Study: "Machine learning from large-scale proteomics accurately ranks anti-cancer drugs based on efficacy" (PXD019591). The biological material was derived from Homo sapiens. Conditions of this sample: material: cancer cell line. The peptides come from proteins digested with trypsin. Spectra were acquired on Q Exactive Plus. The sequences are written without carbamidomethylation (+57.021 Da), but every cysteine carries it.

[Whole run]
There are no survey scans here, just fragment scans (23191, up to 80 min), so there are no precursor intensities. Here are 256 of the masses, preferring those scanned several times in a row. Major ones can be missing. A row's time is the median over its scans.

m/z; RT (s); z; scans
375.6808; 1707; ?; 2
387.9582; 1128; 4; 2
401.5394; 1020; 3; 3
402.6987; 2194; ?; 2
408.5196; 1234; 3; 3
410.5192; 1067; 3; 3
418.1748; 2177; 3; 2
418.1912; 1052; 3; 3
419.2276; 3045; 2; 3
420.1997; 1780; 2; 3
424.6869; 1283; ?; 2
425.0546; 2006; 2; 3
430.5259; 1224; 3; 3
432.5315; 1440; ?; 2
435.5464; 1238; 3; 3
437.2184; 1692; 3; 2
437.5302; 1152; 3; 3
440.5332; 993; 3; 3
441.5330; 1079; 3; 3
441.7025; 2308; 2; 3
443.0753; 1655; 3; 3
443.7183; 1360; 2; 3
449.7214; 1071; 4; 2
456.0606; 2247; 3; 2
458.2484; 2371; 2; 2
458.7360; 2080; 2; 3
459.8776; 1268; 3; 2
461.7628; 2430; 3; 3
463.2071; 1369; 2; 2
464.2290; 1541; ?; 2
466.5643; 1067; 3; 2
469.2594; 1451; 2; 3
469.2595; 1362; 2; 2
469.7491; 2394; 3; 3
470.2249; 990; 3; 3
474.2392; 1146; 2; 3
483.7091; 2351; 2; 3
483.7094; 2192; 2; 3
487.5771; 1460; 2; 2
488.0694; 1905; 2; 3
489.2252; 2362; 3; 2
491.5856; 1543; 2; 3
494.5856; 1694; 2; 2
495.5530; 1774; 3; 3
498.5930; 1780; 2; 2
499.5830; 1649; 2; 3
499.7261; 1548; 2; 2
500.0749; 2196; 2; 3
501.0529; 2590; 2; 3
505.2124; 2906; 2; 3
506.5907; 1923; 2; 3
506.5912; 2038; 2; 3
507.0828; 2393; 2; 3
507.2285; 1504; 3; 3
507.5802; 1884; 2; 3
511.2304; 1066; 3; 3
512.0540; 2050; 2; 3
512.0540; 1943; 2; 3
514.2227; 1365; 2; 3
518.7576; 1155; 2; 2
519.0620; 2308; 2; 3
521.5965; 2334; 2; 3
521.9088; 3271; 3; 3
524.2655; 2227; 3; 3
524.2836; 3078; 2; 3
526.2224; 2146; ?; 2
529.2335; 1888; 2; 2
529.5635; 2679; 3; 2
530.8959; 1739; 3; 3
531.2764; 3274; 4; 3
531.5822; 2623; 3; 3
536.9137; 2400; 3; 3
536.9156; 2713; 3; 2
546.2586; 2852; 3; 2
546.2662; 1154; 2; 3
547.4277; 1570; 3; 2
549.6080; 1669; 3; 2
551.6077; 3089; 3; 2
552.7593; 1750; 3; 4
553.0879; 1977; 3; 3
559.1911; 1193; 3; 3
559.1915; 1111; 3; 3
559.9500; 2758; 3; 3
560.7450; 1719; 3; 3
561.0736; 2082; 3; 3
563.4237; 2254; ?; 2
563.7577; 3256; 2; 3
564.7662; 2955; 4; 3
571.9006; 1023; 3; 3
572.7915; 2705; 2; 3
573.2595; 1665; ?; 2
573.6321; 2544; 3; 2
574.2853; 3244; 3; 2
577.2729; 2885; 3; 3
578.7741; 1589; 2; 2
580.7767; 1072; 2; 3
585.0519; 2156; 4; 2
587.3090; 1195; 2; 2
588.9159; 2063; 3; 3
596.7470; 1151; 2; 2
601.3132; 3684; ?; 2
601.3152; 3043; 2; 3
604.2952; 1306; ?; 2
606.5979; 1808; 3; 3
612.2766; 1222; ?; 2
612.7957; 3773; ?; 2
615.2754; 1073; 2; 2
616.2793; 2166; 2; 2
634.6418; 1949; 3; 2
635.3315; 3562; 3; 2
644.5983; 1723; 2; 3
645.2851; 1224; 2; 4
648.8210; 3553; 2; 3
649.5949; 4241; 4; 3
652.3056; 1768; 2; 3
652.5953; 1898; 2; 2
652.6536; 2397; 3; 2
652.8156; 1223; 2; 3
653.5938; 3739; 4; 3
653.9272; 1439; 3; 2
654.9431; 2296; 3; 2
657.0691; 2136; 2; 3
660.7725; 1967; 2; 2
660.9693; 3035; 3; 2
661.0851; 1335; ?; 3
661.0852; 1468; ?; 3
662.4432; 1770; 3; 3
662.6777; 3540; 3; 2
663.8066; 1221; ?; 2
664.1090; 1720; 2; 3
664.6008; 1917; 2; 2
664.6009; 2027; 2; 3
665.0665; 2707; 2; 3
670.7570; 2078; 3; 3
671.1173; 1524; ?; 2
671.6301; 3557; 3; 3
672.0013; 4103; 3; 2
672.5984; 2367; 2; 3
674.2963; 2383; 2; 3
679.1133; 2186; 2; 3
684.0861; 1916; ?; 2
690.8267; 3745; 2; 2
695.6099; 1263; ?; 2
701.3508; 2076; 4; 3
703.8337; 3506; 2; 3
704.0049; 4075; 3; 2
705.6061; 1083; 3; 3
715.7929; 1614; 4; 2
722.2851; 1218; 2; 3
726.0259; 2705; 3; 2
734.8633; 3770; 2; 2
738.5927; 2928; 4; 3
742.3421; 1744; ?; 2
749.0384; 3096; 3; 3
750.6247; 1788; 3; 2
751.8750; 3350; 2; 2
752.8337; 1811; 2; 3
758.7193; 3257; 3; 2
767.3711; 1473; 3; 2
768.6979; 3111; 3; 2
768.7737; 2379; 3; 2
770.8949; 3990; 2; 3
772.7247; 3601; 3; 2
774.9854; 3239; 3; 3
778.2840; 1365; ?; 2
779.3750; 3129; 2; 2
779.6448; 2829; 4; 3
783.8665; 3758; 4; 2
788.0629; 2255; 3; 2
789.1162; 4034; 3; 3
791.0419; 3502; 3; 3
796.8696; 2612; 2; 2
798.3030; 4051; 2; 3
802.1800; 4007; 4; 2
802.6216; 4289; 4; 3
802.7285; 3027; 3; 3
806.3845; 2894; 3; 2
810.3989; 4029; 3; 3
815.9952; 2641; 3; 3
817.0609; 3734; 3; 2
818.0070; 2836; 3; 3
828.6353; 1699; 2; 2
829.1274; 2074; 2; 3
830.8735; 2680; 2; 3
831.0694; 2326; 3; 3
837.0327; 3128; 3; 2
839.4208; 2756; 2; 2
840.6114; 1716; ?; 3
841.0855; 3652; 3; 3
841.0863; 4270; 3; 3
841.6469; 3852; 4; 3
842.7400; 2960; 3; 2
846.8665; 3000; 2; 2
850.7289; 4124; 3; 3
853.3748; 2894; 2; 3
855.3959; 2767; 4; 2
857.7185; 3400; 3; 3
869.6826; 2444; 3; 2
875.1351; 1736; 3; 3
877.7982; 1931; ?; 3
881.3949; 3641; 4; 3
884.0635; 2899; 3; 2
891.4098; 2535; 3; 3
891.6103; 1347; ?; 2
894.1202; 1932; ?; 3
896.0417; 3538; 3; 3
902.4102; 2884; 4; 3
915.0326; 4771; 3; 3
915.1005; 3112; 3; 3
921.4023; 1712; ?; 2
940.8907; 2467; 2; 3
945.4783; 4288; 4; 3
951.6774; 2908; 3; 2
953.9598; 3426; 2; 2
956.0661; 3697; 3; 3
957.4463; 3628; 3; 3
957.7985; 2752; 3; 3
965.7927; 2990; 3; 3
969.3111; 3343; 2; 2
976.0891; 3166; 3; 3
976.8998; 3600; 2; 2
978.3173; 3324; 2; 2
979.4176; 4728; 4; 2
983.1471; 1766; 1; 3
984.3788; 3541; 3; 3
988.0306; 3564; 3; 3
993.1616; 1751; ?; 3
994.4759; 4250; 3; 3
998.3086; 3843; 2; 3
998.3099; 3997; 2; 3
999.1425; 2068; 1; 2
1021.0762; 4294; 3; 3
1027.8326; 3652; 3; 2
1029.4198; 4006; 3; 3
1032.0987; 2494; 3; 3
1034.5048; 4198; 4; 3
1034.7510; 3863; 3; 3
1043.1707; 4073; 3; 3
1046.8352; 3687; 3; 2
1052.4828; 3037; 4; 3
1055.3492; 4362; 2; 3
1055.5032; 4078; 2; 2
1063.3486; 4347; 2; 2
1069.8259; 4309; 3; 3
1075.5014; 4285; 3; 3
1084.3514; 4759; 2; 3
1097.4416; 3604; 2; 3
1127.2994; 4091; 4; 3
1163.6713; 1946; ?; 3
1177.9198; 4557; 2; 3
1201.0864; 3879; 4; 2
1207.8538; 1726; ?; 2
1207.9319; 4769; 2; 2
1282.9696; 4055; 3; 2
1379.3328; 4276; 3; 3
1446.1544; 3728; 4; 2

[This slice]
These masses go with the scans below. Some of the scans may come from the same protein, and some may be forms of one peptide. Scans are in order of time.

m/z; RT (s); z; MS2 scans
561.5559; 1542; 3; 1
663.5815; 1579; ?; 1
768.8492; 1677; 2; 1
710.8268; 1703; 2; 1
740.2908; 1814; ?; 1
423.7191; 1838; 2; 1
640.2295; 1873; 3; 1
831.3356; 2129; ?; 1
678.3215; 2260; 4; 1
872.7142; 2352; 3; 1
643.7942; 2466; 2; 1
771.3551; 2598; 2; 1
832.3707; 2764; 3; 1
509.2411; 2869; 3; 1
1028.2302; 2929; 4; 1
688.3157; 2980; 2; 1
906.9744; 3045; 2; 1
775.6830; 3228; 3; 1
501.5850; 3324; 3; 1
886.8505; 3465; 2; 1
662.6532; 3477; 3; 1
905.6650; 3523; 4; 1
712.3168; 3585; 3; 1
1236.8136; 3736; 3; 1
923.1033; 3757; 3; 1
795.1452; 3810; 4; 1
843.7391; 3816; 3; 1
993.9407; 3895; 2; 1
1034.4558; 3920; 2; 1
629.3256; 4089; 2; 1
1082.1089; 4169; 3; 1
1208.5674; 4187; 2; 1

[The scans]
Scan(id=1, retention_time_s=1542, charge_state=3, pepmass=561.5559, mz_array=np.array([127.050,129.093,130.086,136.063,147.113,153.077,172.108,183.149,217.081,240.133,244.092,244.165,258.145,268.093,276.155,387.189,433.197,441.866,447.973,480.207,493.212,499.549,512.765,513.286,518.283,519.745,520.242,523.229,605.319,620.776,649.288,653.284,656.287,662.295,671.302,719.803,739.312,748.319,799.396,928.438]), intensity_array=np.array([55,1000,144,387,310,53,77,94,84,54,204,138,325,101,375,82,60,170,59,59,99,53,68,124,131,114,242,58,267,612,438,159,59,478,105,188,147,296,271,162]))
Call: AGDTS[+79.9663]DQEGHSLEEK
ID confidence: 95%
From: ETS-related transcription factor Elf-4 (ELF4, Q99607)
Peak identities: {"130.086": "y1-NH3", "147.113": "y1", "217.081": "int(DT)", "244.092": "b3", "258.145": "y2-H2O", "276.155": "y2", "387.189": "y3-H2O", "518.283": "y4", "519.745": "y9-H2O²⁺", "520.242": "y9-NH3²⁺", "605.319": "y5", "620.776": "y11-H3PO4²⁺", "671.302": "y12-H3PO4²⁺", "799.396": "y7", "928.438": "y8"}

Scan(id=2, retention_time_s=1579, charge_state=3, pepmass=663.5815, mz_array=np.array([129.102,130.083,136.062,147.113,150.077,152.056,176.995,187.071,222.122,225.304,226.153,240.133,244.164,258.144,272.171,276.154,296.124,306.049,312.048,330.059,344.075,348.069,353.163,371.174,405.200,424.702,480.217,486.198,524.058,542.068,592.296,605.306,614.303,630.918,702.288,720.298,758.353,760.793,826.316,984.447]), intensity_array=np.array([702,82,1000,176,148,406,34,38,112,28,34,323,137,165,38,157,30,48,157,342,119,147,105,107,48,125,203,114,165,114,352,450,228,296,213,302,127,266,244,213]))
Call: [-17.0265]-QKMDS[+79.9663]DEDEKEGEEEK
ID confidence: 99%
From: Protein IWS1 homolog (IWS1, Q96ST2)
Peak identities: {"129.102": "y1-H2O", "147.113": "y1", "222.122": "b2-H2O", "240.133": "b2", "258.144": "y2-H2O", "276.154": "y2", "353.163": "b3-H2O", "371.174": "b3", "405.200": "y3", "424.702": "y7²⁺", "480.217": "y8-H2O²⁺", "486.198": "b4", "630.918": "precursor-H3PO4³⁺", "702.288": "y6-H2O", "720.298": "y6", "760.793": "y13-H3PO4²⁺", "826.316": "y14-H3PO4²⁺"}

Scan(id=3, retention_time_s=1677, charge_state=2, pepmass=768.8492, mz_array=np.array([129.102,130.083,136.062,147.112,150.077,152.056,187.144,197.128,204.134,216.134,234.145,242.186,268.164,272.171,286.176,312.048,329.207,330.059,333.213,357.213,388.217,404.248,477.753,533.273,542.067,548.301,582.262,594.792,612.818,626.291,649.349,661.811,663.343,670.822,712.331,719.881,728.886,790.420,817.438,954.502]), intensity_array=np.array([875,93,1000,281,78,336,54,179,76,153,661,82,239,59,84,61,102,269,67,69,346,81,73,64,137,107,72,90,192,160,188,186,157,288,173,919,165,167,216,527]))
Call: no reliable match

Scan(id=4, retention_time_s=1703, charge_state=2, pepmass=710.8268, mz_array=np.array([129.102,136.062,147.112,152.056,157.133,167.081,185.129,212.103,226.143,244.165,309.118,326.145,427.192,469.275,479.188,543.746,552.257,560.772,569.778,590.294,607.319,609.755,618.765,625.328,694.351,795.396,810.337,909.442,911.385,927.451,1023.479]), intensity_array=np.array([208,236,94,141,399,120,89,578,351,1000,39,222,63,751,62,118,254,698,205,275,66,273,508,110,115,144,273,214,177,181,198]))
Call: ALPNNTSSS[+79.9663]PQPK
ID confidence: 75%
Not ruled out: ALPNNTSS[+79.9663]SPQPK (15%)
Same sequence; the site is what is uncertain.
From: Cellular tumor antigen p53 (TP53, P04637)
Peak identities (top candidate): {"129.102": "y1-H2O", "147.112": "y1", "157.133": "a2", "185.129": "b2", "212.103": "int(PN)", "244.165": "y2", "326.145": "int(PNN)", "427.192": "int(PNNT)", "469.275": "y4", "569.778": "y11-H3PO4²⁺", "609.755": "y11-H2O²⁺", "618.765": "y11²⁺", "625.328": "y6-H3PO4", "810.337": "y7", "911.385": "y8", "927.451": "y9-H3PO4"}

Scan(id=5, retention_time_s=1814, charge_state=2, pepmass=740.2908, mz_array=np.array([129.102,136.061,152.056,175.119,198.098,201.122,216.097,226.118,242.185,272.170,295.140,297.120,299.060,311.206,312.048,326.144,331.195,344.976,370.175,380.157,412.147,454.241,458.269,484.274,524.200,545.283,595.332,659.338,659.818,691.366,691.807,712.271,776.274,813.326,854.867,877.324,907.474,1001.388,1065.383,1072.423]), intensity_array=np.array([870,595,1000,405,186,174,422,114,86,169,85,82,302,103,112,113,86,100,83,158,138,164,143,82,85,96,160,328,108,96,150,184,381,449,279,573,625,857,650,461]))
Call: GASQAGMTGY[+79.9663]GM[+15.9949]PR
ID confidence: 90%
From: Transgelin-2 (TAGLN2, P37802) (or a close relative)
Peak identities: {"175.119": "y1", "216.097": "b3", "272.170": "y2", "326.144": "b4-H2O", "776.274": "y6", "813.326": "y7-CH4SO", "877.324": "y7", "1001.388": "y9-CH4SO", "1065.383": "y9", "1072.423": "y10-CH4SO"}

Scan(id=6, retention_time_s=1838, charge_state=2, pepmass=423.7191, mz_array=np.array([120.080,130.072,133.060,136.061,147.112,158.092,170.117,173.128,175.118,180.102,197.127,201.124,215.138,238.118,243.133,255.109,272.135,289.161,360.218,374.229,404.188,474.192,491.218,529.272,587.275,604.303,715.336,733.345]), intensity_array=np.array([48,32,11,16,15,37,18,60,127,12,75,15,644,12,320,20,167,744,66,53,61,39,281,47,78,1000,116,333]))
Call: LELSDNR
ID confidence: 98%
From: Acidic leucine-rich nuclear phosphoprotein 32 family member A (ANP32A, P39687)
Peak identities: {"158.092": "y1-NH3", "173.128": "int(LS-CO)", "175.118": "y1", "201.124": "int(LS)", "215.138": "a2", "243.133": "b2", "272.135": "y2-NH3", "289.161": "y2", "404.188": "y3", "474.192": "y4-NH3", "491.218": "y4", "587.275": "y5-NH3", "604.303": "y5", "715.336": "y6-H2O", "733.345": "y6"}

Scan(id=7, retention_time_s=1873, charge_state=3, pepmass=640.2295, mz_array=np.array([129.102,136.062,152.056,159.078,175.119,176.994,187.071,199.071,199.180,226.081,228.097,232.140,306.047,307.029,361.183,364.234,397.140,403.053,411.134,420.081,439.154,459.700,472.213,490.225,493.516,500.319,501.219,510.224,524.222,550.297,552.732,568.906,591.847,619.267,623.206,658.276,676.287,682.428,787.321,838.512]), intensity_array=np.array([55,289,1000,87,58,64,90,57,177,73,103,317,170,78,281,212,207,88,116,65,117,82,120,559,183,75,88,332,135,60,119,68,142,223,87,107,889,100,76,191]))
Call: LIHGEDS[+79.9663]DS[+79.9663]EGEEEGR
ID confidence: 99%
From: (E3-independent) E2 ubiquitin-conjugating enzyme (UBE2O, Q9C0C9)
Peak identities: {"175.119": "y1", "187.071": "int(GE)", "199.180": "a2", "232.140": "y2", "361.183": "y3", "364.234": "b3", "439.154": "int(HGED)", "472.213": "y4-H2O", "490.225": "y4", "550.297": "b5", "619.267": "y5", "658.276": "y6-H2O", "676.287": "y6", "787.321": "y7-H2O"}

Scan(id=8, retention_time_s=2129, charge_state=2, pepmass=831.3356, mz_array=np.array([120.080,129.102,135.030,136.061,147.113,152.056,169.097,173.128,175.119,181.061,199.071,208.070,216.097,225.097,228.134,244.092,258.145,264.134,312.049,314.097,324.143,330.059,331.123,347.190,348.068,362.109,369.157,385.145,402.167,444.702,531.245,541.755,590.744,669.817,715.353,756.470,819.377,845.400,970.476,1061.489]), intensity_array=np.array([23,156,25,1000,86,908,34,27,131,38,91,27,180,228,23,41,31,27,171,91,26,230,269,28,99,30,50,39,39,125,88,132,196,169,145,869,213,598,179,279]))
Call: SQDATFS[+79.9663]PGSEQAEK
ID confidence: 99%
From: Zinc finger C3HC-type protein 1 (ZC3HC1, Q86WB0)
Peak identities: {"120.080": "imm F", "129.102": "y1-H2O", "147.113": "y1", "199.071": "b2-NH3", "216.097": "b2", "258.145": "y2-H2O", "314.097": "b3-NH3", "331.123": "b3", "347.190": "y3", "402.167": "b4", "531.245": "y10-H3PO4²⁺", "845.400": "y8", "1061.489": "y10-H3PO4"}

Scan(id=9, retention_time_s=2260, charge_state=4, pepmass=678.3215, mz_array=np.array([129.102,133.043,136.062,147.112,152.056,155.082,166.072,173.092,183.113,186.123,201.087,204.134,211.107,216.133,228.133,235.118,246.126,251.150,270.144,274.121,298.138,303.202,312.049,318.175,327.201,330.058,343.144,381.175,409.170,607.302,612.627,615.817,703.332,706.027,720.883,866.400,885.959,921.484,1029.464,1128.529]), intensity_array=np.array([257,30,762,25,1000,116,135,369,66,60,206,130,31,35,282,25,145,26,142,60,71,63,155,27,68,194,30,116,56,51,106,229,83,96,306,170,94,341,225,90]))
Call: AEDS[+79.9663]ICLADSKPLPHQNVTNHVGK
ID confidence: 90%
From: Wings apart-like protein homolog (WAPL, Q7Z5K2)
Peak identities: {"129.102": "y1-H2O", "133.043": "imm C(cam)", "147.112": "y1", "173.092": "a2", "186.123": "y2-H2O", "201.087": "b2", "204.134": "y2", "303.202": "y3", "607.302": "y11-NH3²⁺", "615.817": "y11²⁺", "720.883": "y13²⁺", "885.959": "y16²⁺", "921.484": "y17²⁺"}

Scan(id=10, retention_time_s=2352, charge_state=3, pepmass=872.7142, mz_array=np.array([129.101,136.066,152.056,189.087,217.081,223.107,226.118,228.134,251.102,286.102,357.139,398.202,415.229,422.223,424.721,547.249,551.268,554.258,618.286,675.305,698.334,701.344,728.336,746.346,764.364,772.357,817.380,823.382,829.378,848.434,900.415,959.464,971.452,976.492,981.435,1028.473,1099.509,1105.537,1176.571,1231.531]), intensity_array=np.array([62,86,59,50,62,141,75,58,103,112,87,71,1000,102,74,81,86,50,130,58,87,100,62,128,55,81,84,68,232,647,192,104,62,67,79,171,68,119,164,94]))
Call: DTSATSQSVNGS[+79.9663]PQAEQPSLESTSK
ID confidence: 65%
Not ruled out: DTS[+79.9663]ATSQSVNGSPQAEQPSLESTSK (5%); DTSATS[+79.9663]QSVNGSPQAEQPSLESTSK (5%); DTSATSQS[+79.9663]VNGSPQAEQPSLESTSK (5%); anything else (20%)
Same sequence; the site is what is uncertain.
From: Zinc finger C3HC-type protein 1 (ZC3HC1, Q86WB0)
Peak identities (top candidate): {"129.101": "y1-H2O", "189.087": "a2", "217.081": "b2", "286.102": "b3-H2O", "357.139": "b4-H2O", "422.223": "y4", "424.721": "y8²⁺", "551.268": "y5", "554.258": "int(PQAEQ)", "701.344": "y13²⁺", "764.364": "y15-H3PO4²⁺", "848.434": "y8", "959.464": "y9-NH3", "976.492": "y9", "1105.537": "y10", "1176.571": "y11"}

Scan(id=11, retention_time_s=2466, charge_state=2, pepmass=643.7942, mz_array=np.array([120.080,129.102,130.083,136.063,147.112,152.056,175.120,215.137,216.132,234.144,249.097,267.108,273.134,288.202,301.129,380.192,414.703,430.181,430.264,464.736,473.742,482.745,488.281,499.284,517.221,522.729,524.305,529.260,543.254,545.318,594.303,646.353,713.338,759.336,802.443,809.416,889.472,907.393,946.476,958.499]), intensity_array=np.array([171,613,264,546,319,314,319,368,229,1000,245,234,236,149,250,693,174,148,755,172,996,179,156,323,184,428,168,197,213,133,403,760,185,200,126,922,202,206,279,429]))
Call: IEHYFS[+79.9663]PVSK
ID confidence: 99%
From: Serine protease FAM111A (FAM111A, Q96PZ2)
Peak identities: {"120.080": "imm F", "129.102": "y1-H2O", "147.112": "y1", "215.137": "a2", "216.132": "y2-H2O", "234.144": "y2", "249.097": "int(EH-H2O)", "267.108": "int(EH)", "273.134": "int(HY-CO)", "301.129": "int(HY)", "380.192": "b3", "430.264": "y4", "473.742": "y8-H3PO4²⁺", "499.284": "y5-H3PO4", "522.729": "y8²⁺", "543.254": "b4", "646.353": "y6-H3PO4", "759.336": "b6-H3PO4", "809.416": "y7-H3PO4", "907.393": "y7", "946.476": "y8-H3PO4"}

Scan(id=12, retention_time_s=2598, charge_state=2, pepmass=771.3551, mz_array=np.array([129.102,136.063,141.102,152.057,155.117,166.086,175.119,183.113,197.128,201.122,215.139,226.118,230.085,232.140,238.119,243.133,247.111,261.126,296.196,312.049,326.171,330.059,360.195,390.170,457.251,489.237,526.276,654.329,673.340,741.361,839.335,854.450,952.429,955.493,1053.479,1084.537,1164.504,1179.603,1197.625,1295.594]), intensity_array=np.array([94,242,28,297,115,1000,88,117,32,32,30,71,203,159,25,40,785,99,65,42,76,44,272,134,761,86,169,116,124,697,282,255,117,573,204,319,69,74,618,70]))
Call: VM[+15.9949]LETLSQS[+79.9663]PQGR
ID confidence: 99%
From: Poly(rC)-binding protein 1 (PCBP1, Q15365)
Peak identities: {"175.119": "y1", "183.113": "b2-CH4SO", "197.128": "int(TL-H2O)", "201.122": "int(LS)", "215.139": "int(TL)", "226.118": "int(PQ)", "232.140": "y2", "243.133": "int(LE)", "247.111": "b2", "261.126": "int(M[+15.9949]L)", "296.196": "b3-CH4SO", "360.195": "b3", "390.170": "int(M[+15.9949]LE)", "457.251": "y4", "489.237": "b4", "526.276": "y5-H3PO4", "654.329": "y6-H3PO4", "741.361": "y7-H3PO4", "839.335": "y7", "854.450": "y8-H3PO4", "952.429": "y8", "955.493": "y9-H3PO4", "1053.479": "y9", "1084.537": "b10-H3PO4", "1164.504": "b10-H2O", "1197.625": "y11-H3PO4", "1295.594": "y11"}

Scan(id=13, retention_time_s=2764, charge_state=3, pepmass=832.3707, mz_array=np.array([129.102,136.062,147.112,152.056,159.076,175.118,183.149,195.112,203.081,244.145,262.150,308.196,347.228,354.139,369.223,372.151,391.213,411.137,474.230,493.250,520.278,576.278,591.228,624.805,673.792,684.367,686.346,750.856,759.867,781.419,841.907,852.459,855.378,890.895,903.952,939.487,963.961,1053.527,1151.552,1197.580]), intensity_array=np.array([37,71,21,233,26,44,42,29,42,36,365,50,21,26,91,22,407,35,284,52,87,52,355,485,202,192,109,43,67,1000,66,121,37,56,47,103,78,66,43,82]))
Call: SRS[+79.9663]PT[+79.9663]PPSSAGLGSNSAPPIPDSR
ID confidence: 70%
Not ruled out: S[+79.9663]RSPT[+79.9663]PPSSAGLGSNSAPPIPDSR (20%)
Same sequence; the site is what is uncertain.
From: Calcium homeostasis endoplasmic reticulum protein (CHERP, Q8IWX8)
Peak identities (top candidate): {"159.076": "int(SA)", "175.118": "y1", "195.112": "int(PP)", "262.150": "y2", "308.196": "int(PPI)", "391.213": "y7²⁺", "411.137": "b3", "474.230": "y4", "520.278": "int(PPIPD)", "591.228": "b5-H3PO4", "684.367": "y6", "781.419": "y7", "852.459": "y8", "903.952": "y19²⁺", "939.487": "y9", "1053.527": "y10", "1197.580": "y12"}

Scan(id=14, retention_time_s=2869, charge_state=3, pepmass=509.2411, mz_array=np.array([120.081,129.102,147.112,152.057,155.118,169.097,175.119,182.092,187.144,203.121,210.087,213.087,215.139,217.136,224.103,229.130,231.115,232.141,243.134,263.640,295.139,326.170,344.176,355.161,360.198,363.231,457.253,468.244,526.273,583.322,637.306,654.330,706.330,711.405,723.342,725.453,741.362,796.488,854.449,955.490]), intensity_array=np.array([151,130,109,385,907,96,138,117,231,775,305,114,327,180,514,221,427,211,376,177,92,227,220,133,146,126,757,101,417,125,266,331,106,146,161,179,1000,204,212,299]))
Relative to scan 12, the neutral mass is about 15.99 Da lighter. The peaks in common include scan 12's y1, y2 and y4. Moved by the same mass: that scan's b2 to 231.115.
Call: VMLETLSQS[+79.9663]PQGR
ID confidence: 99%
From: Poly(rC)-binding protein 1 (PCBP1, Q15365)
Peak identities: {"175.119": "y1", "187.144": "int(TL-CO)", "203.121": "a2", "215.139": "int(TL)", "229.130": "y4²⁺", "231.115": "b2", "232.141": "y2", "243.134": "int(LE)", "263.640": "y5-H3PO4²⁺", "360.198": "y3", "457.253": "y4", "526.273": "y5-H3PO4", "654.330": "y6-H3PO4", "741.362": "y7-H3PO4", "854.449": "y8-H3PO4", "955.490": "y9-H3PO4"}

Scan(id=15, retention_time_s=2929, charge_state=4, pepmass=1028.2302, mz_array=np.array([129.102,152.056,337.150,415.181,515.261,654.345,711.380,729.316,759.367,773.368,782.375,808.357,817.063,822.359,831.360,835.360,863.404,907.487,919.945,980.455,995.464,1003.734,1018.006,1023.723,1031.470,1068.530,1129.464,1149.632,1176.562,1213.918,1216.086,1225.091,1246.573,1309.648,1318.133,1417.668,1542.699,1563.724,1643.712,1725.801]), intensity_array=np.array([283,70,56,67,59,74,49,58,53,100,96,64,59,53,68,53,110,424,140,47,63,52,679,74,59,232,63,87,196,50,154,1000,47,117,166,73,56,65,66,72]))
Call: EDKPEGQS[+79.9663]PVKAEWPSETPVLCQQCGGKPGVTFTSAK
ID confidence: 90%
From: (E3-independent) E2 ubiquitin-conjugating enzyme (UBE2O, Q9C0C9)
Peak identities: {"129.102": "y1-H2O", "415.181": "int(PSET)", "515.261": "int(KAEW)", "654.345": "y6", "711.380": "int(PVKAEW)", "729.316": "b13-H2O²⁺", "782.375": "b14-H3PO4²⁺", "817.063": "y23³⁺", "822.359": "b14-H2O²⁺", "831.360": "b14²⁺", "863.404": "y16²⁺", "907.487": "y9", "919.945": "y17²⁺", "1003.734": "precursor-H3PO4⁴⁺", "1018.006": "y19²⁺", "1023.723": "precursor-H2O⁴⁺", "1068.530": "y20²⁺", "1149.632": "y12", "1176.562": "y22²⁺", "1216.086": "y23-H2O²⁺", "1225.091": "y23²⁺", "1246.573": "y34³⁺", "1309.648": "y13", "1318.133": "y24²⁺", "1643.712": "b14-H2O", "1725.801": "y16"}

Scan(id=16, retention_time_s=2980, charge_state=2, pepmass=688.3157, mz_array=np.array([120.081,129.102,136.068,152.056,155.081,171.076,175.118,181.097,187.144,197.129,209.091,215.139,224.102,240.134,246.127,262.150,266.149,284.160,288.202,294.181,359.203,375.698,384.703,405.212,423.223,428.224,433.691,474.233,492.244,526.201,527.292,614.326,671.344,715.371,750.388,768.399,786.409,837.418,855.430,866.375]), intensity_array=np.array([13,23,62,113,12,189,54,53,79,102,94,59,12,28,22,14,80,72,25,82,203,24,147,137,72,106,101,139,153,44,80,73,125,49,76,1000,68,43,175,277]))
Call: [-17.0265]-QPLTSPGSVS[+79.9663]PSR
ID confidence: 99%
From: Dematin (DMTN, Q08495)
Peak identities: {"155.081": "int(PG)", "175.118": "y1", "181.097": "a2", "187.144": "int(LT-CO)", "197.129": "int(LT-H2O)", "209.091": "b2", "215.139": "int(LT)", "262.150": "y2", "294.181": "a3", "359.203": "y3", "384.703": "y8-H3PO4²⁺", "405.212": "b4-H2O", "423.223": "b4", "428.224": "y4-H3PO4", "433.691": "y8²⁺", "492.244": "b5-H2O", "526.201": "y4", "527.292": "y5-H3PO4", "614.326": "y6-H3PO4", "671.344": "y7-H3PO4", "768.399": "y8-H3PO4", "855.430": "y9-H3PO4", "866.375": "y8"}

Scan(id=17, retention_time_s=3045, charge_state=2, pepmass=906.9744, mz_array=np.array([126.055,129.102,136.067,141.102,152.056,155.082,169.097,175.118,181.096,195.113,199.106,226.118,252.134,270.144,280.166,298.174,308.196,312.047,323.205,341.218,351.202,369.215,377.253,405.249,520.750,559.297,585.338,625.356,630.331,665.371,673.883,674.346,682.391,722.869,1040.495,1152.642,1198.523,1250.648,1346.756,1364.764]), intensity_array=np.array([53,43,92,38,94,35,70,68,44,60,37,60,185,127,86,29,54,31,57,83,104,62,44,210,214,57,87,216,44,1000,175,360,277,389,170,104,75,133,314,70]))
Call: APTVPPPLPPT[+79.9663]PPQPAR
ID confidence: 99%
From: SH3 domain-binding protein 1 (SH3BP1, Q9Y3L3)
Peak identities: {"141.102": "a2", "169.097": "b2", "175.118": "y1", "181.096": "int(PT-H2O)", "195.113": "int(PP)", "199.106": "int(PT)", "226.118": "int(PQ)", "252.134": "b3-H2O", "270.144": "b3", "280.166": "int(PTV-H2O)", "298.174": "int(PTV)", "308.196": "int(PPL)", "341.218": "a4", "351.202": "b4-H2O", "369.215": "b4", "405.249": "int(PPPL)", "520.750": "y9²⁺", "625.356": "y12-H3PO4²⁺", "665.371": "y6", "673.883": "y13-H3PO4²⁺", "674.346": "y12²⁺", "722.869": "y13²⁺", "1040.495": "y9", "1152.642": "y11-H3PO4", "1346.756": "y13-H3PO4"}

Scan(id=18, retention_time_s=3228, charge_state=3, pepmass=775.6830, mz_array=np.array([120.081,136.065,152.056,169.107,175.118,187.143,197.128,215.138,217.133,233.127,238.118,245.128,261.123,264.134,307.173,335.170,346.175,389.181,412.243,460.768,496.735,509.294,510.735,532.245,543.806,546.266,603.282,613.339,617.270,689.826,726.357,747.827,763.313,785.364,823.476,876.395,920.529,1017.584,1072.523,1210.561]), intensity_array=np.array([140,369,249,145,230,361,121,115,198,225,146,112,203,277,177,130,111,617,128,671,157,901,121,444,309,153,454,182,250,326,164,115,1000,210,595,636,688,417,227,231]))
Call: TIPYQPMPASS[+79.9663]PVICAGGQDR
ID confidence: 65%
Not ruled out: TIPYQPMPAS[+79.9663]SPVICAGGQDR (20%)
Same sequence; the site is what is uncertain.
From: Poly(rC)-binding protein 1 (PCBP1, Q15365)
Peak identities (top candidate): {"175.118": "y1", "187.143": "a2", "197.128": "b2-H2O", "215.138": "b2", "238.118": "y4²⁺", "389.181": "int(PYQ)", "532.245": "y5", "603.282": "y6", "617.270": "int(PYQPM)", "747.827": "y14²⁺", "763.313": "y7", "876.395": "y8", "1072.523": "y10"}

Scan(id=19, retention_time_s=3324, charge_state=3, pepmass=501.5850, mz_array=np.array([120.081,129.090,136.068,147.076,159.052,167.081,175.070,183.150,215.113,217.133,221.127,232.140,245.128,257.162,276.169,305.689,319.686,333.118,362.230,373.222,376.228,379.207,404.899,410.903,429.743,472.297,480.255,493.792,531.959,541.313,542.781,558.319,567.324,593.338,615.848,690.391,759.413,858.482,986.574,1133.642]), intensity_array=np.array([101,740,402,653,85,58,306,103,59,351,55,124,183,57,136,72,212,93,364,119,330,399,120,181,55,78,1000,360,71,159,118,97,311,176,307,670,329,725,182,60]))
Call: SSPFKVS[+79.9663]PLTFGR
ID confidence: 99%
From: Caveolae-associated protein 2 (CAVIN2, O95810)
Peak identities: {"120.081": "imm F", "147.076": "a2", "175.070": "b2", "215.113": "y2-NH3", "217.133": "int(PF-CO)", "232.140": "y2", "245.128": "int(PF)", "276.169": "int(FK)", "373.222": "int(PFK)", "379.207": "y3", "429.743": "y8-H3PO4²⁺", "480.255": "y4", "493.792": "y9-H3PO4²⁺", "542.781": "y9²⁺", "567.324": "y10-H3PO4²⁺", "593.338": "y5", "615.848": "y11-H3PO4²⁺", "690.391": "y6", "759.413": "y7-H3PO4", "858.482": "y8-H3PO4", "986.574": "y9-H3PO4", "1133.642": "y10-H3PO4"}

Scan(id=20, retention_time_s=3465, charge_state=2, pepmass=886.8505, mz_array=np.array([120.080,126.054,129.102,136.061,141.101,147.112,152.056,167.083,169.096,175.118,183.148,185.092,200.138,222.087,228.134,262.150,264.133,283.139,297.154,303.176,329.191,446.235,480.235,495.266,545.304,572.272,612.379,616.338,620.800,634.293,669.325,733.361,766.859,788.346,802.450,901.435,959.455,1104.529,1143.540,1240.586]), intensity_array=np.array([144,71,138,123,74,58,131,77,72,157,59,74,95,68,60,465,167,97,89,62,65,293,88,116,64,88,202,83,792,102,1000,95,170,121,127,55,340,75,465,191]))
Call: S[+79.9663]TS[+79.9663]PPPSPEVWADSR
ID confidence: 65%
Not ruled out: ST[+79.9663]S[+79.9663]PPPSPEVWADSR (15%); S[+79.9663]T[+79.9663]SPPPSPEVWADSR (15%)
Same sequence; the site is what is uncertain.
From: Dematin (DMTN, Q08495)
Peak identities (top candidate): {"167.083": "int(PS-H2O)", "175.118": "y1", "185.092": "int(PS)", "262.150": "y2", "480.235": "y8²⁺", "572.272": "y10²⁺", "620.800": "y11²⁺", "634.293": "y5", "669.325": "y12²⁺", "733.361": "y6", "959.455": "y8", "1143.540": "y10", "1240.586": "y11"}

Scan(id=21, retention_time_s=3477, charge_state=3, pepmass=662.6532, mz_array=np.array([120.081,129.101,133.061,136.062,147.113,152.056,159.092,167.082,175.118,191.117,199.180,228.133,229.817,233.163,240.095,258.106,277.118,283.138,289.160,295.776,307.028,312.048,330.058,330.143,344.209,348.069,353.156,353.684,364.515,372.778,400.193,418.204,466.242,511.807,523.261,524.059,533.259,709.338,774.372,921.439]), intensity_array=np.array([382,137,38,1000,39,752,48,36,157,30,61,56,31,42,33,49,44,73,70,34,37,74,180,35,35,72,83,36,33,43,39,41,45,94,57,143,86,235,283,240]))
Call: TNHIGWVQEFLNEENR
ID confidence: 99%
From: Isoform 2 of Formin-like protein 1 (FMNL1, O95466-2) (or a close relative)
Peak identities: {"120.081": "imm F", "159.092": "imm W", "175.118": "y1", "289.160": "y2", "353.156": "b3", "400.193": "y3-H2O", "418.204": "y3", "466.242": "b4", "523.261": "b5", "533.259": "b9²⁺", "709.338": "b6", "774.372": "y6", "921.439": "y7"}

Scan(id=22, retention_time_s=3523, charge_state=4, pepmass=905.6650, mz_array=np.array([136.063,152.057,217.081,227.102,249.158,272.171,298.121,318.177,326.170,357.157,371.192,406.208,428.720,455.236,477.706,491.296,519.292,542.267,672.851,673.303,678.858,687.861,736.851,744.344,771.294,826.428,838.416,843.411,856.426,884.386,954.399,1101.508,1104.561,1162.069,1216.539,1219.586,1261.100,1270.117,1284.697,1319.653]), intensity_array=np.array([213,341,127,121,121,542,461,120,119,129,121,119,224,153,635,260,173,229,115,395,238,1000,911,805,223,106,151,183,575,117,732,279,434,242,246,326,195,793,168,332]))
Call: SES[+79.9663]PMQEIVTDDGENLRPIVIDGSNVAMSHGNK
ID confidence: 90%
From: Probable ribonuclease ZC3H12C (ZC3H12C, Q9C0D7)
Peak identities: {"217.081": "b2", "318.177": "y3", "357.157": "int(PMQ)", "371.192": "int(QEI)", "455.236": "y4", "542.267": "y5", "673.303": "y6", "744.344": "y7", "771.294": "b7-H3PO4", "843.411": "y8", "884.386": "b8-H3PO4", "1101.508": "y11", "1104.561": "y21²⁺", "1162.069": "y22²⁺", "1216.539": "y12", "1219.586": "y23²⁺", "1261.100": "y24-H2O²⁺", "1270.117": "y24²⁺", "1319.653": "y25²⁺"}

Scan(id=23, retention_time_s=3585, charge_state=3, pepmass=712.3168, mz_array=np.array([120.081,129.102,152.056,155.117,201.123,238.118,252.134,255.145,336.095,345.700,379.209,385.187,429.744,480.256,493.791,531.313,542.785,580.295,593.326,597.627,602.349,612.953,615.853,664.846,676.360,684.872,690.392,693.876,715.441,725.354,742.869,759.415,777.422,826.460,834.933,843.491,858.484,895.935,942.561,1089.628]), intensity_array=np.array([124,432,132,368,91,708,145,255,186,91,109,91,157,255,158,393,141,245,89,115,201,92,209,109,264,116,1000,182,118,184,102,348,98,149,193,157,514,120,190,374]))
Compared with scan 19, the neutral mass is about 632.20 Da heavier. Shared peaks include scan 19's y3, y4, y6 and y9²⁺.
Call: ISS[+79.9663]GKSS[+79.9663]PFKVS[+79.9663]PLTFGR
ID confidence: 60%
Not ruled out: ISS[+79.9663]GKS[+79.9663]SPFKVS[+79.9663]PLTFGR (25%); IS[+79.9663]SGKSS[+79.9663]PFKVS[+79.9663]PLTFGR (5%)
Same sequence; the site is what is uncertain.
From: Caveolae-associated protein 2 (CAVIN2, O95810)
Peak identities (top candidate): {"120.081": "imm F", "201.123": "b2", "345.700": "y6²⁺", "379.209": "y3", "429.744": "y8-H3PO4²⁺", "480.256": "y4", "493.791": "y9-H3PO4²⁺", "542.785": "y9²⁺", "615.853": "y11-H3PO4²⁺", "664.846": "y11²⁺", "690.392": "y6", "742.869": "y13-H3PO4²⁺", "759.415": "y7-H3PO4", "858.484": "y8-H3PO4"}

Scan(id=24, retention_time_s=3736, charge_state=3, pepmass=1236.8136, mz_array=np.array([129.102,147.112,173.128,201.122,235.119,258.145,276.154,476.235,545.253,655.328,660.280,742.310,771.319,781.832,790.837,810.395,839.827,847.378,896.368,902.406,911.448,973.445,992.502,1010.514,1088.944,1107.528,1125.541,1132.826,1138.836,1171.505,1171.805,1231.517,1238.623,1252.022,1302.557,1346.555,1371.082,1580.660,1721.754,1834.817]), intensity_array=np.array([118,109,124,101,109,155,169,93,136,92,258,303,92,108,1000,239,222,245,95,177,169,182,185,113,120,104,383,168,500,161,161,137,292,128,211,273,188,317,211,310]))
Call: SLEETLHTVDLS[+79.9663]S[+79.9663]DDDLPHDEEALEDS[+79.9663]AEEK
ID confidence: 95%
From: Caveolae-associated protein 2 (CAVIN2, O95810)
Peak identities: {"129.102": "y1-H2O", "147.112": "y1", "173.128": "a2", "201.122": "b2", "235.119": "int(PH)", "258.145": "y2-H2O", "276.154": "y2", "476.235": "y4", "545.253": "y5-H3PO4", "655.328": "b6-H2O", "660.280": "y6-H3PO4", "742.310": "y13-H3PO4²⁺", "790.837": "y14-H3PO4²⁺", "810.395": "b7", "839.827": "y14²⁺", "847.378": "y15-H3PO4²⁺", "896.368": "y15²⁺", "902.406": "y8-H3PO4", "911.448": "b8", "973.445": "y9-H3PO4", "992.502": "b9-H2O", "1010.514": "b9", "1107.528": "b10-H2O", "1125.541": "b10", "1231.517": "y11-H3PO4", "1238.623": "b11", "1346.555": "y12-H3PO4", "1580.660": "y14-H3PO4"}

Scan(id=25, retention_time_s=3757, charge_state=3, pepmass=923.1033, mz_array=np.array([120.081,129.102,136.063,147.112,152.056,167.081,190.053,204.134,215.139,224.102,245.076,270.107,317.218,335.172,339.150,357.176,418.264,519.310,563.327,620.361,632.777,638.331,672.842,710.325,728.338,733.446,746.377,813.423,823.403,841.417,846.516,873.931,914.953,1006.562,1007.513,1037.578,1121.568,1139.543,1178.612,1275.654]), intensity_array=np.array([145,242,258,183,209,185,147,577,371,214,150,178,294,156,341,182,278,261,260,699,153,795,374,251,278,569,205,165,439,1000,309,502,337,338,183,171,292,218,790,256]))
Call: ELNFSHLPSNSVS[+79.9663]PGDCLLTTTLGK
ID confidence: 85%
Not ruled out: ELNFSHLPSNS[+79.9663]VSPGDCLLTTTLGK (10%)
Same sequence; the site is what is uncertain.
From: RecQ-like DNA helicase BLM (BLM, P54132)
Peak identities (top candidate): {"120.081": "imm F", "129.102": "y1-H2O", "147.112": "y1", "204.134": "y2", "215.139": "a2", "270.107": "int(PGD)", "317.218": "y3", "357.176": "b3", "418.264": "y4", "519.310": "y5", "620.361": "y6", "638.331": "y12²⁺", "672.842": "y13-H3PO4²⁺", "710.325": "b6-H2O", "728.338": "b6", "733.446": "y7", "746.377": "b14-H3PO4²⁺", "813.423": "a7", "823.403": "b7-H2O", "841.417": "b7", "846.516": "y8", "914.953": "y18-H3PO4²⁺", "1006.562": "y9", "1121.568": "y10", "1139.543": "b10", "1178.612": "y11", "1275.654": "y12"}

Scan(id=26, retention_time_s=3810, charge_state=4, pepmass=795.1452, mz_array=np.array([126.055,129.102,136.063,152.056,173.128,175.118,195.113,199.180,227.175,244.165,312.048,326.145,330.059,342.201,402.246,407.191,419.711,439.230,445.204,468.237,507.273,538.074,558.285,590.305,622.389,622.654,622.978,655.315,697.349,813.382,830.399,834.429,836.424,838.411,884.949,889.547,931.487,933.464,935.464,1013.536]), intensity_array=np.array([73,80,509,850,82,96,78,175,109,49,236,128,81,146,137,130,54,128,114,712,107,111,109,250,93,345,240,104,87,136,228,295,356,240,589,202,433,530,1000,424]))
Call: LLDYPNNLLSAPPPDVT[+79.9663]QLTPPSHDLNR
ID confidence: 45%
Not ruled out: LLDYPNNLLSAPPPDVTQLT[+79.9663]PPSHDLNR (40%)
Same sequence; the site is what is uncertain.
From: Ankyrin repeat domain-containing protein 17 (ANKRD17, O75179)
Peak identities (top candidate): {"175.118": "y1", "195.113": "int(PP)", "199.180": "a2", "227.175": "b2", "326.145": "int(PNN)", "342.201": "b3", "402.246": "y3", "407.191": "int(PPPD)", "419.711": "y7²⁺", "439.230": "int(PNNL)", "468.237": "y8²⁺", "655.315": "y17³⁺", "813.382": "b7-NH3", "830.399": "b7", "836.424": "y15-H3PO4²⁺", "838.411": "y7", "884.949": "y16-H3PO4²⁺", "935.464": "y8"}

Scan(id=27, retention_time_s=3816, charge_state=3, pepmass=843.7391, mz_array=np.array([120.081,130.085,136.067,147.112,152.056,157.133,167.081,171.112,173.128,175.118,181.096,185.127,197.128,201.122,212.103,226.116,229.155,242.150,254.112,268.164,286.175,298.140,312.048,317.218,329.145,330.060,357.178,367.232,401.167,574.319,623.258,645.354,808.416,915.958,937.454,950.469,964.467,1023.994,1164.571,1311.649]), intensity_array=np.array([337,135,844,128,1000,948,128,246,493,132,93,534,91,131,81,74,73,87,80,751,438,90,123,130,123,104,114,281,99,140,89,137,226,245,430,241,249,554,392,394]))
Call: AITVFS[+79.9663]PDGHLFQVEYAQEAVK
ID confidence: 99%
From: Proteasome subunit alpha type-7 (PSMA7, O14818) (or a close relative)
Peak identities: {"120.081": "imm F", "130.085": "y1-NH3", "147.112": "y1", "157.133": "a2", "171.112": "int(AV)", "173.128": "int(TV-CO)", "185.127": "b2", "201.122": "int(TV)", "229.155": "y2-NH3", "268.164": "b3-H2O", "286.175": "b3", "317.218": "y3", "329.145": "int(AQE)", "357.178": "int(QVE)", "367.232": "b4-H2O", "574.319": "y5", "645.354": "y6", "808.416": "y7", "915.958": "y16²⁺", "937.454": "y8", "950.469": "y17-H3PO4²⁺", "1023.994": "y18-H3PO4²⁺", "1164.571": "y10", "1311.649": "y11"}

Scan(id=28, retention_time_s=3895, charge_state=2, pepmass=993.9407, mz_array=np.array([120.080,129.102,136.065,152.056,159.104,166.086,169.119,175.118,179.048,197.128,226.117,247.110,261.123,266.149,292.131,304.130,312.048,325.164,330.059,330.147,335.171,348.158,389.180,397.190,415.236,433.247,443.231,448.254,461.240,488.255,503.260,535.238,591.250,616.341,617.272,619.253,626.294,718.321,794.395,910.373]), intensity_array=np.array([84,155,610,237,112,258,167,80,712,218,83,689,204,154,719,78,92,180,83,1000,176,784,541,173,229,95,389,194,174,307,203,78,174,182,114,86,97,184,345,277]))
Call: VM[+15.9949]TIPYQPMPASS[+79.9663]PVIC
ID confidence: 75%
Not ruled out: VM[+15.9949]TIPYQPMPAS[+79.9663]SPVIC (15%)
Same sequence; the site is what is uncertain.
From: Poly(rC)-binding protein 1 (PCBP1, Q15365)
Peak identities (top candidate): {"179.048": "y1", "197.128": "int(PV)", "226.117": "int(QP)", "247.110": "b2", "261.123": "int(PY)", "292.131": "y2", "330.147": "b3-H2O", "348.158": "b3", "389.180": "int(PYQ)", "397.190": "int(PMPA)", "433.247": "a4", "443.231": "b4-H2O", "461.240": "b4", "488.255": "y4", "617.272": "int(PYQPM)", "910.373": "y8"}

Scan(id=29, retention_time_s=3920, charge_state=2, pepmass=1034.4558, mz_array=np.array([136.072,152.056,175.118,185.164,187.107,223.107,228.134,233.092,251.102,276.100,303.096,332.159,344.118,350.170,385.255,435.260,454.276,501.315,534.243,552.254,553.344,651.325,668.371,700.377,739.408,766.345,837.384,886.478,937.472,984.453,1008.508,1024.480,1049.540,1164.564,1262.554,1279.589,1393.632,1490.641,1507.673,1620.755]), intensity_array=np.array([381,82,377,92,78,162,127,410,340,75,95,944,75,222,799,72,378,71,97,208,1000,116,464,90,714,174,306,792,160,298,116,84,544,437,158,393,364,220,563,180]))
Call: YSVLNNDDYFADVS[+79.9663]PLR
ID confidence: 99%
From: Lysine-rich nucleolar protein 1 (KNOP1, Q1ED39)
Peak identities: {"175.118": "y1", "187.107": "int(SV)", "223.107": "a2", "228.134": "int(LN)", "233.092": "b2-H2O", "251.102": "b2", "332.159": "b3-H2O", "344.118": "int(NND)", "350.170": "b3", "385.255": "y3", "454.276": "y4-H3PO4", "534.243": "y4-H2O", "552.254": "y4", "553.344": "y5-H3PO4", "651.325": "y5", "668.371": "y6-H3PO4", "739.408": "y7-H3PO4", "766.345": "y6", "837.384": "y7", "886.478": "y8-H3PO4", "984.453": "y8", "1049.540": "y9-H3PO4", "1164.564": "y10-H3PO4", "1279.589": "y11-H3PO4", "1393.632": "y12-H3PO4", "1507.673": "y13-H3PO4", "1620.755": "y14-H3PO4"}

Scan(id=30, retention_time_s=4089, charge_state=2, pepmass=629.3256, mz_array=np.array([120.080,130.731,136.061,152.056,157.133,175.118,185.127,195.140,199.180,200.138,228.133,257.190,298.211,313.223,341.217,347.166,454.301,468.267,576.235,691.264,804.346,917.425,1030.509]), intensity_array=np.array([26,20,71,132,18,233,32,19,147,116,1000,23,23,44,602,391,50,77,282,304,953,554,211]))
Call: INILLQTY[+79.9663]IS
ID confidence: 15%
Not ruled out: INILLQTYIS[+79.9663] (10%); anything else (75%)
Same sequence; the site is what is uncertain.
From: Activating signal cointegrator 1 complex subunit 3 (ASCC3, Q8N3C0), if the peptide is right
Peak identities (top candidate): {"200.138": "a2", "228.133": "b2", "313.223": "a3", "341.217": "b3", "454.301": "b4", "691.264": "y5", "804.346": "y6", "917.425": "y7", "1030.509": "y8"}

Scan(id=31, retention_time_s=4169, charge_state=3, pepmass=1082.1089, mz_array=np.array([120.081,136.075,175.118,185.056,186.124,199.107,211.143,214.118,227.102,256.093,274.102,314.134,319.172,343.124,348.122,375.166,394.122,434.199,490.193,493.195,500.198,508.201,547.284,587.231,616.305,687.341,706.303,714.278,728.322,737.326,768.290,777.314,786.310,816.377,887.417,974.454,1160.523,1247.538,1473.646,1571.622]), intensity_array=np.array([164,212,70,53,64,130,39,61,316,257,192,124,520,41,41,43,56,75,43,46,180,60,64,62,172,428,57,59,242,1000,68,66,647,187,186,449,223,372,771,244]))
Call: DSAFSMESIDDYVNVPESGESAEAS[+79.9663]LDGSR
ID confidence: 99%
From: Linker for activation of T-cells family member 1 (LAT, O43561)
Peak identities: {"120.081": "imm F", "136.075": "imm Y", "175.118": "y1", "185.056": "b2-H2O", "186.124": "int(VN-CO)", "199.107": "int(PE-CO)", "214.118": "int(VN)", "227.102": "int(PE)", "256.093": "b3-H2O", "274.102": "b3", "314.134": "int(PES)", "319.172": "y3", "348.122": "int(SME)", "394.122": "int(DDY)", "434.199": "y4", "490.193": "b5-H2O", "493.195": "y9²⁺", "500.198": "int(PESGE)", "508.201": "b5", "547.284": "y5", "587.231": "int(PESGES)", "616.305": "y6-H3PO4", "687.341": "y7-H3PO4", "714.278": "y6", "737.326": "y15-H3PO4²⁺", "768.290": "b7", "777.314": "y15-H2O²⁺", "786.310": "y15²⁺", "816.377": "y8-H3PO4", "887.417": "y9-H3PO4", "974.454": "y10-H3PO4", "1160.523": "y12-H3PO4", "1247.538": "y13-H3PO4", "1473.646": "y15-H3PO4", "1571.622": "y15"}

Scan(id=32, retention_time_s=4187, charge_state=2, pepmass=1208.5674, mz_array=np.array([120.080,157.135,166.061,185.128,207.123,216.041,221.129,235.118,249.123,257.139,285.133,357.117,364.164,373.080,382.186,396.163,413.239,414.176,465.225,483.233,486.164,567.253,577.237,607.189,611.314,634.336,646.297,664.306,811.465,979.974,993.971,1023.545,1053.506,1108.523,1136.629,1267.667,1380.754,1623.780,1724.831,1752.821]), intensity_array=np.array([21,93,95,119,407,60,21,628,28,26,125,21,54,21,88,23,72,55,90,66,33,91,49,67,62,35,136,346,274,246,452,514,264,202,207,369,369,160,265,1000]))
Call: AILDIERPDLMIY[+79.9663]EPHFTY
ID confidence: 99%
From: Dematin (DMTN, Q08495)
Peak identities: {"120.080": "imm F", "157.135": "a2", "185.128": "b2", "207.123": "int(PH-CO)", "216.041": "imm Y(ph)", "221.129": "int(FT-CO)", "235.118": "int(PH)", "249.123": "int(FT)", "257.139": "int(HF-CO)", "285.133": "int(HF)", "357.117": "int(IY[+79.9663])", "373.080": "int(Y[+79.9663]E)", "382.186": "int(PHF)", "413.239": "b4", "483.233": "int(PHFT)", "486.164": "int(IY[+79.9663]E)", "567.253": "y4", "607.189": "int(Y[+79.9663]EPH)", "634.336": "b11²⁺", "646.297": "y5-H2O", "664.306": "y5", "811.465": "b7", "993.971": "b16²⁺", "1023.545": "b9", "1136.629": "b10", "1267.667": "b11", "1380.754": "b12", "1623.780": "b13", "1724.831": "a14", "1752.821": "b14"}

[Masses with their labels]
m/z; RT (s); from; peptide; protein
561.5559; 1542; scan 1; AGDTS[+79.9663]DQEGHSLEEK; ELF4
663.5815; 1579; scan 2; [-17.0265]-QKMDS[+79.9663]DEDEKEGEEEK; IWS1
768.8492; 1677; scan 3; unlabelled; -
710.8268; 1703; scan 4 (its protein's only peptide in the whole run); ALPNNTSSS[+79.9663]PQPK (site uncertain); TP53 (rests on one peptide)
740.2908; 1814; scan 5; GASQAGMTGY[+79.9663]GM[+15.9949]PR; TAGLN2 (or a close relative)
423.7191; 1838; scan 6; LELSDNR; ANP32A
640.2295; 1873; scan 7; LIHGEDS[+79.9663]DS[+79.9663]EGEEEGR; UBE2O
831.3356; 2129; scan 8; SQDATFS[+79.9663]PGSEQAEK; ZC3HC1
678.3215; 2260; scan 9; AEDS[+79.9663]ICLADSKPLPHQNVTNHVGK; WAPL
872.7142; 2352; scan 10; DTSATSQSVNGS[+79.9663]PQAEQPSLESTSK (site uncertain); ZC3HC1
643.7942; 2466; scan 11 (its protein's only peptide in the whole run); IEHYFS[+79.9663]PVSK; FAM111A (rests on one peptide)
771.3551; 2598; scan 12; VM[+15.9949]LETLSQS[+79.9663]PQGR; PCBP1
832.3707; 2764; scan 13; SRS[+79.9663]PT[+79.9663]PPSSAGLGSNSAPPIPDSR (site uncertain); CHERP
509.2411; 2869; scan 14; VMLETLSQS[+79.9663]PQGR; PCBP1
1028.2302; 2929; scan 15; EDKPEGQS[+79.9663]PVKAEWPSETPVLCQQCGGKPGVTFTSAK; UBE2O
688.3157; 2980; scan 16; [-17.0265]-QPLTSPGSVS[+79.9663]PSR; DMTN
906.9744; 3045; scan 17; APTVPPPLPPT[+79.9663]PPQPAR; SH3BP1
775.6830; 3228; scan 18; TIPYQPMPASS[+79.9663]PVICAGGQDR (site uncertain); PCBP1
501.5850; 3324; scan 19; SSPFKVS[+79.9663]PLTFGR; CAVIN2
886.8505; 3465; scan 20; S[+79.9663]TS[+79.9663]PPPSPEVWADSR (site uncertain); DMTN
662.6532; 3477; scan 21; TNHIGWVQEFLNEENR; FMNL1 (or a close relative)
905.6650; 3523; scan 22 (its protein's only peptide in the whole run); SES[+79.9663]PMQEIVTDDGENLRPIVIDGSNVAMSHGNK; ZC3H12C (rests on one peptide)
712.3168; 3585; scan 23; ISS[+79.9663]GKSS[+79.9663]PFKVS[+79.9663]PLTFGR (site uncertain); CAVIN2
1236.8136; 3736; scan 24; SLEETLHTVDLS[+79.9663]S[+79.9663]DDDLPHDEEALEDS[+79.9663]AEEK; CAVIN2
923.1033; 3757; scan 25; ELNFSHLPSNSVS[+79.9663]PGDCLLTTTLGK (site uncertain); BLM
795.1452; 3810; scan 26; LLDYPNNLLSAPPPDVT[+79.9663]QLTPPSHDLNR (site uncertain); ANKRD17
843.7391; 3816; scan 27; AITVFS[+79.9663]PDGHLFQVEYAQEAVK; PSMA7 (or a close relative)
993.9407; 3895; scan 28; VM[+15.9949]TIPYQPMPASS[+79.9663]PVIC (site uncertain); PCBP1
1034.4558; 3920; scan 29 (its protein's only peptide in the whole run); YSVLNNDDYFADVS[+79.9663]PLR; KNOP1 (rests on one peptide)
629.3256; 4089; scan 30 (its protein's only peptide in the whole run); INILLQTY[+79.9663]IS (only a guess); ASCC3, if the peptide is right (rests on one peptide)
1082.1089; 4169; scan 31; DSAFSMESIDDYVNVPESGESAEAS[+79.9663]LDGSR; LAT
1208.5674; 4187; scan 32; AILDIERPDLMIY[+79.9663]EPHFTY; DMTN

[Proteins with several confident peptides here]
- Scans 7 and 15: 2 peptides of (E3-independent) E2 ubiquitin-conjugating enzyme (UBE2O, Q9C0C9). These scans cover residues 81-96 and 889-925 of its 1292 residues.
- Scans 8 and 10: 2 peptides of Zinc finger C3HC-type protein 1 (ZC3HC1, Q86WB0). These scans cover residues 51-75 and 329-343 of its 502 residues.
- Scans 12, 14, 18 and 28: 3 peptides of Poly(rC)-binding protein 1 (PCBP1, Q15365). These scans cover residues 165-200 of its 356 residues.
- Scans 16, 20 and 32: 3 peptides of Dematin (DMTN, Q08495). These scans cover residues 7-19, 52-70 and 90-104 of its 405 residues.
- Scans 19, 23 and 24: 3 peptides of Caveolae-associated protein 2 (CAVIN2, O95810). These scans cover residues 192-222 and 282-299 of its 425 residues.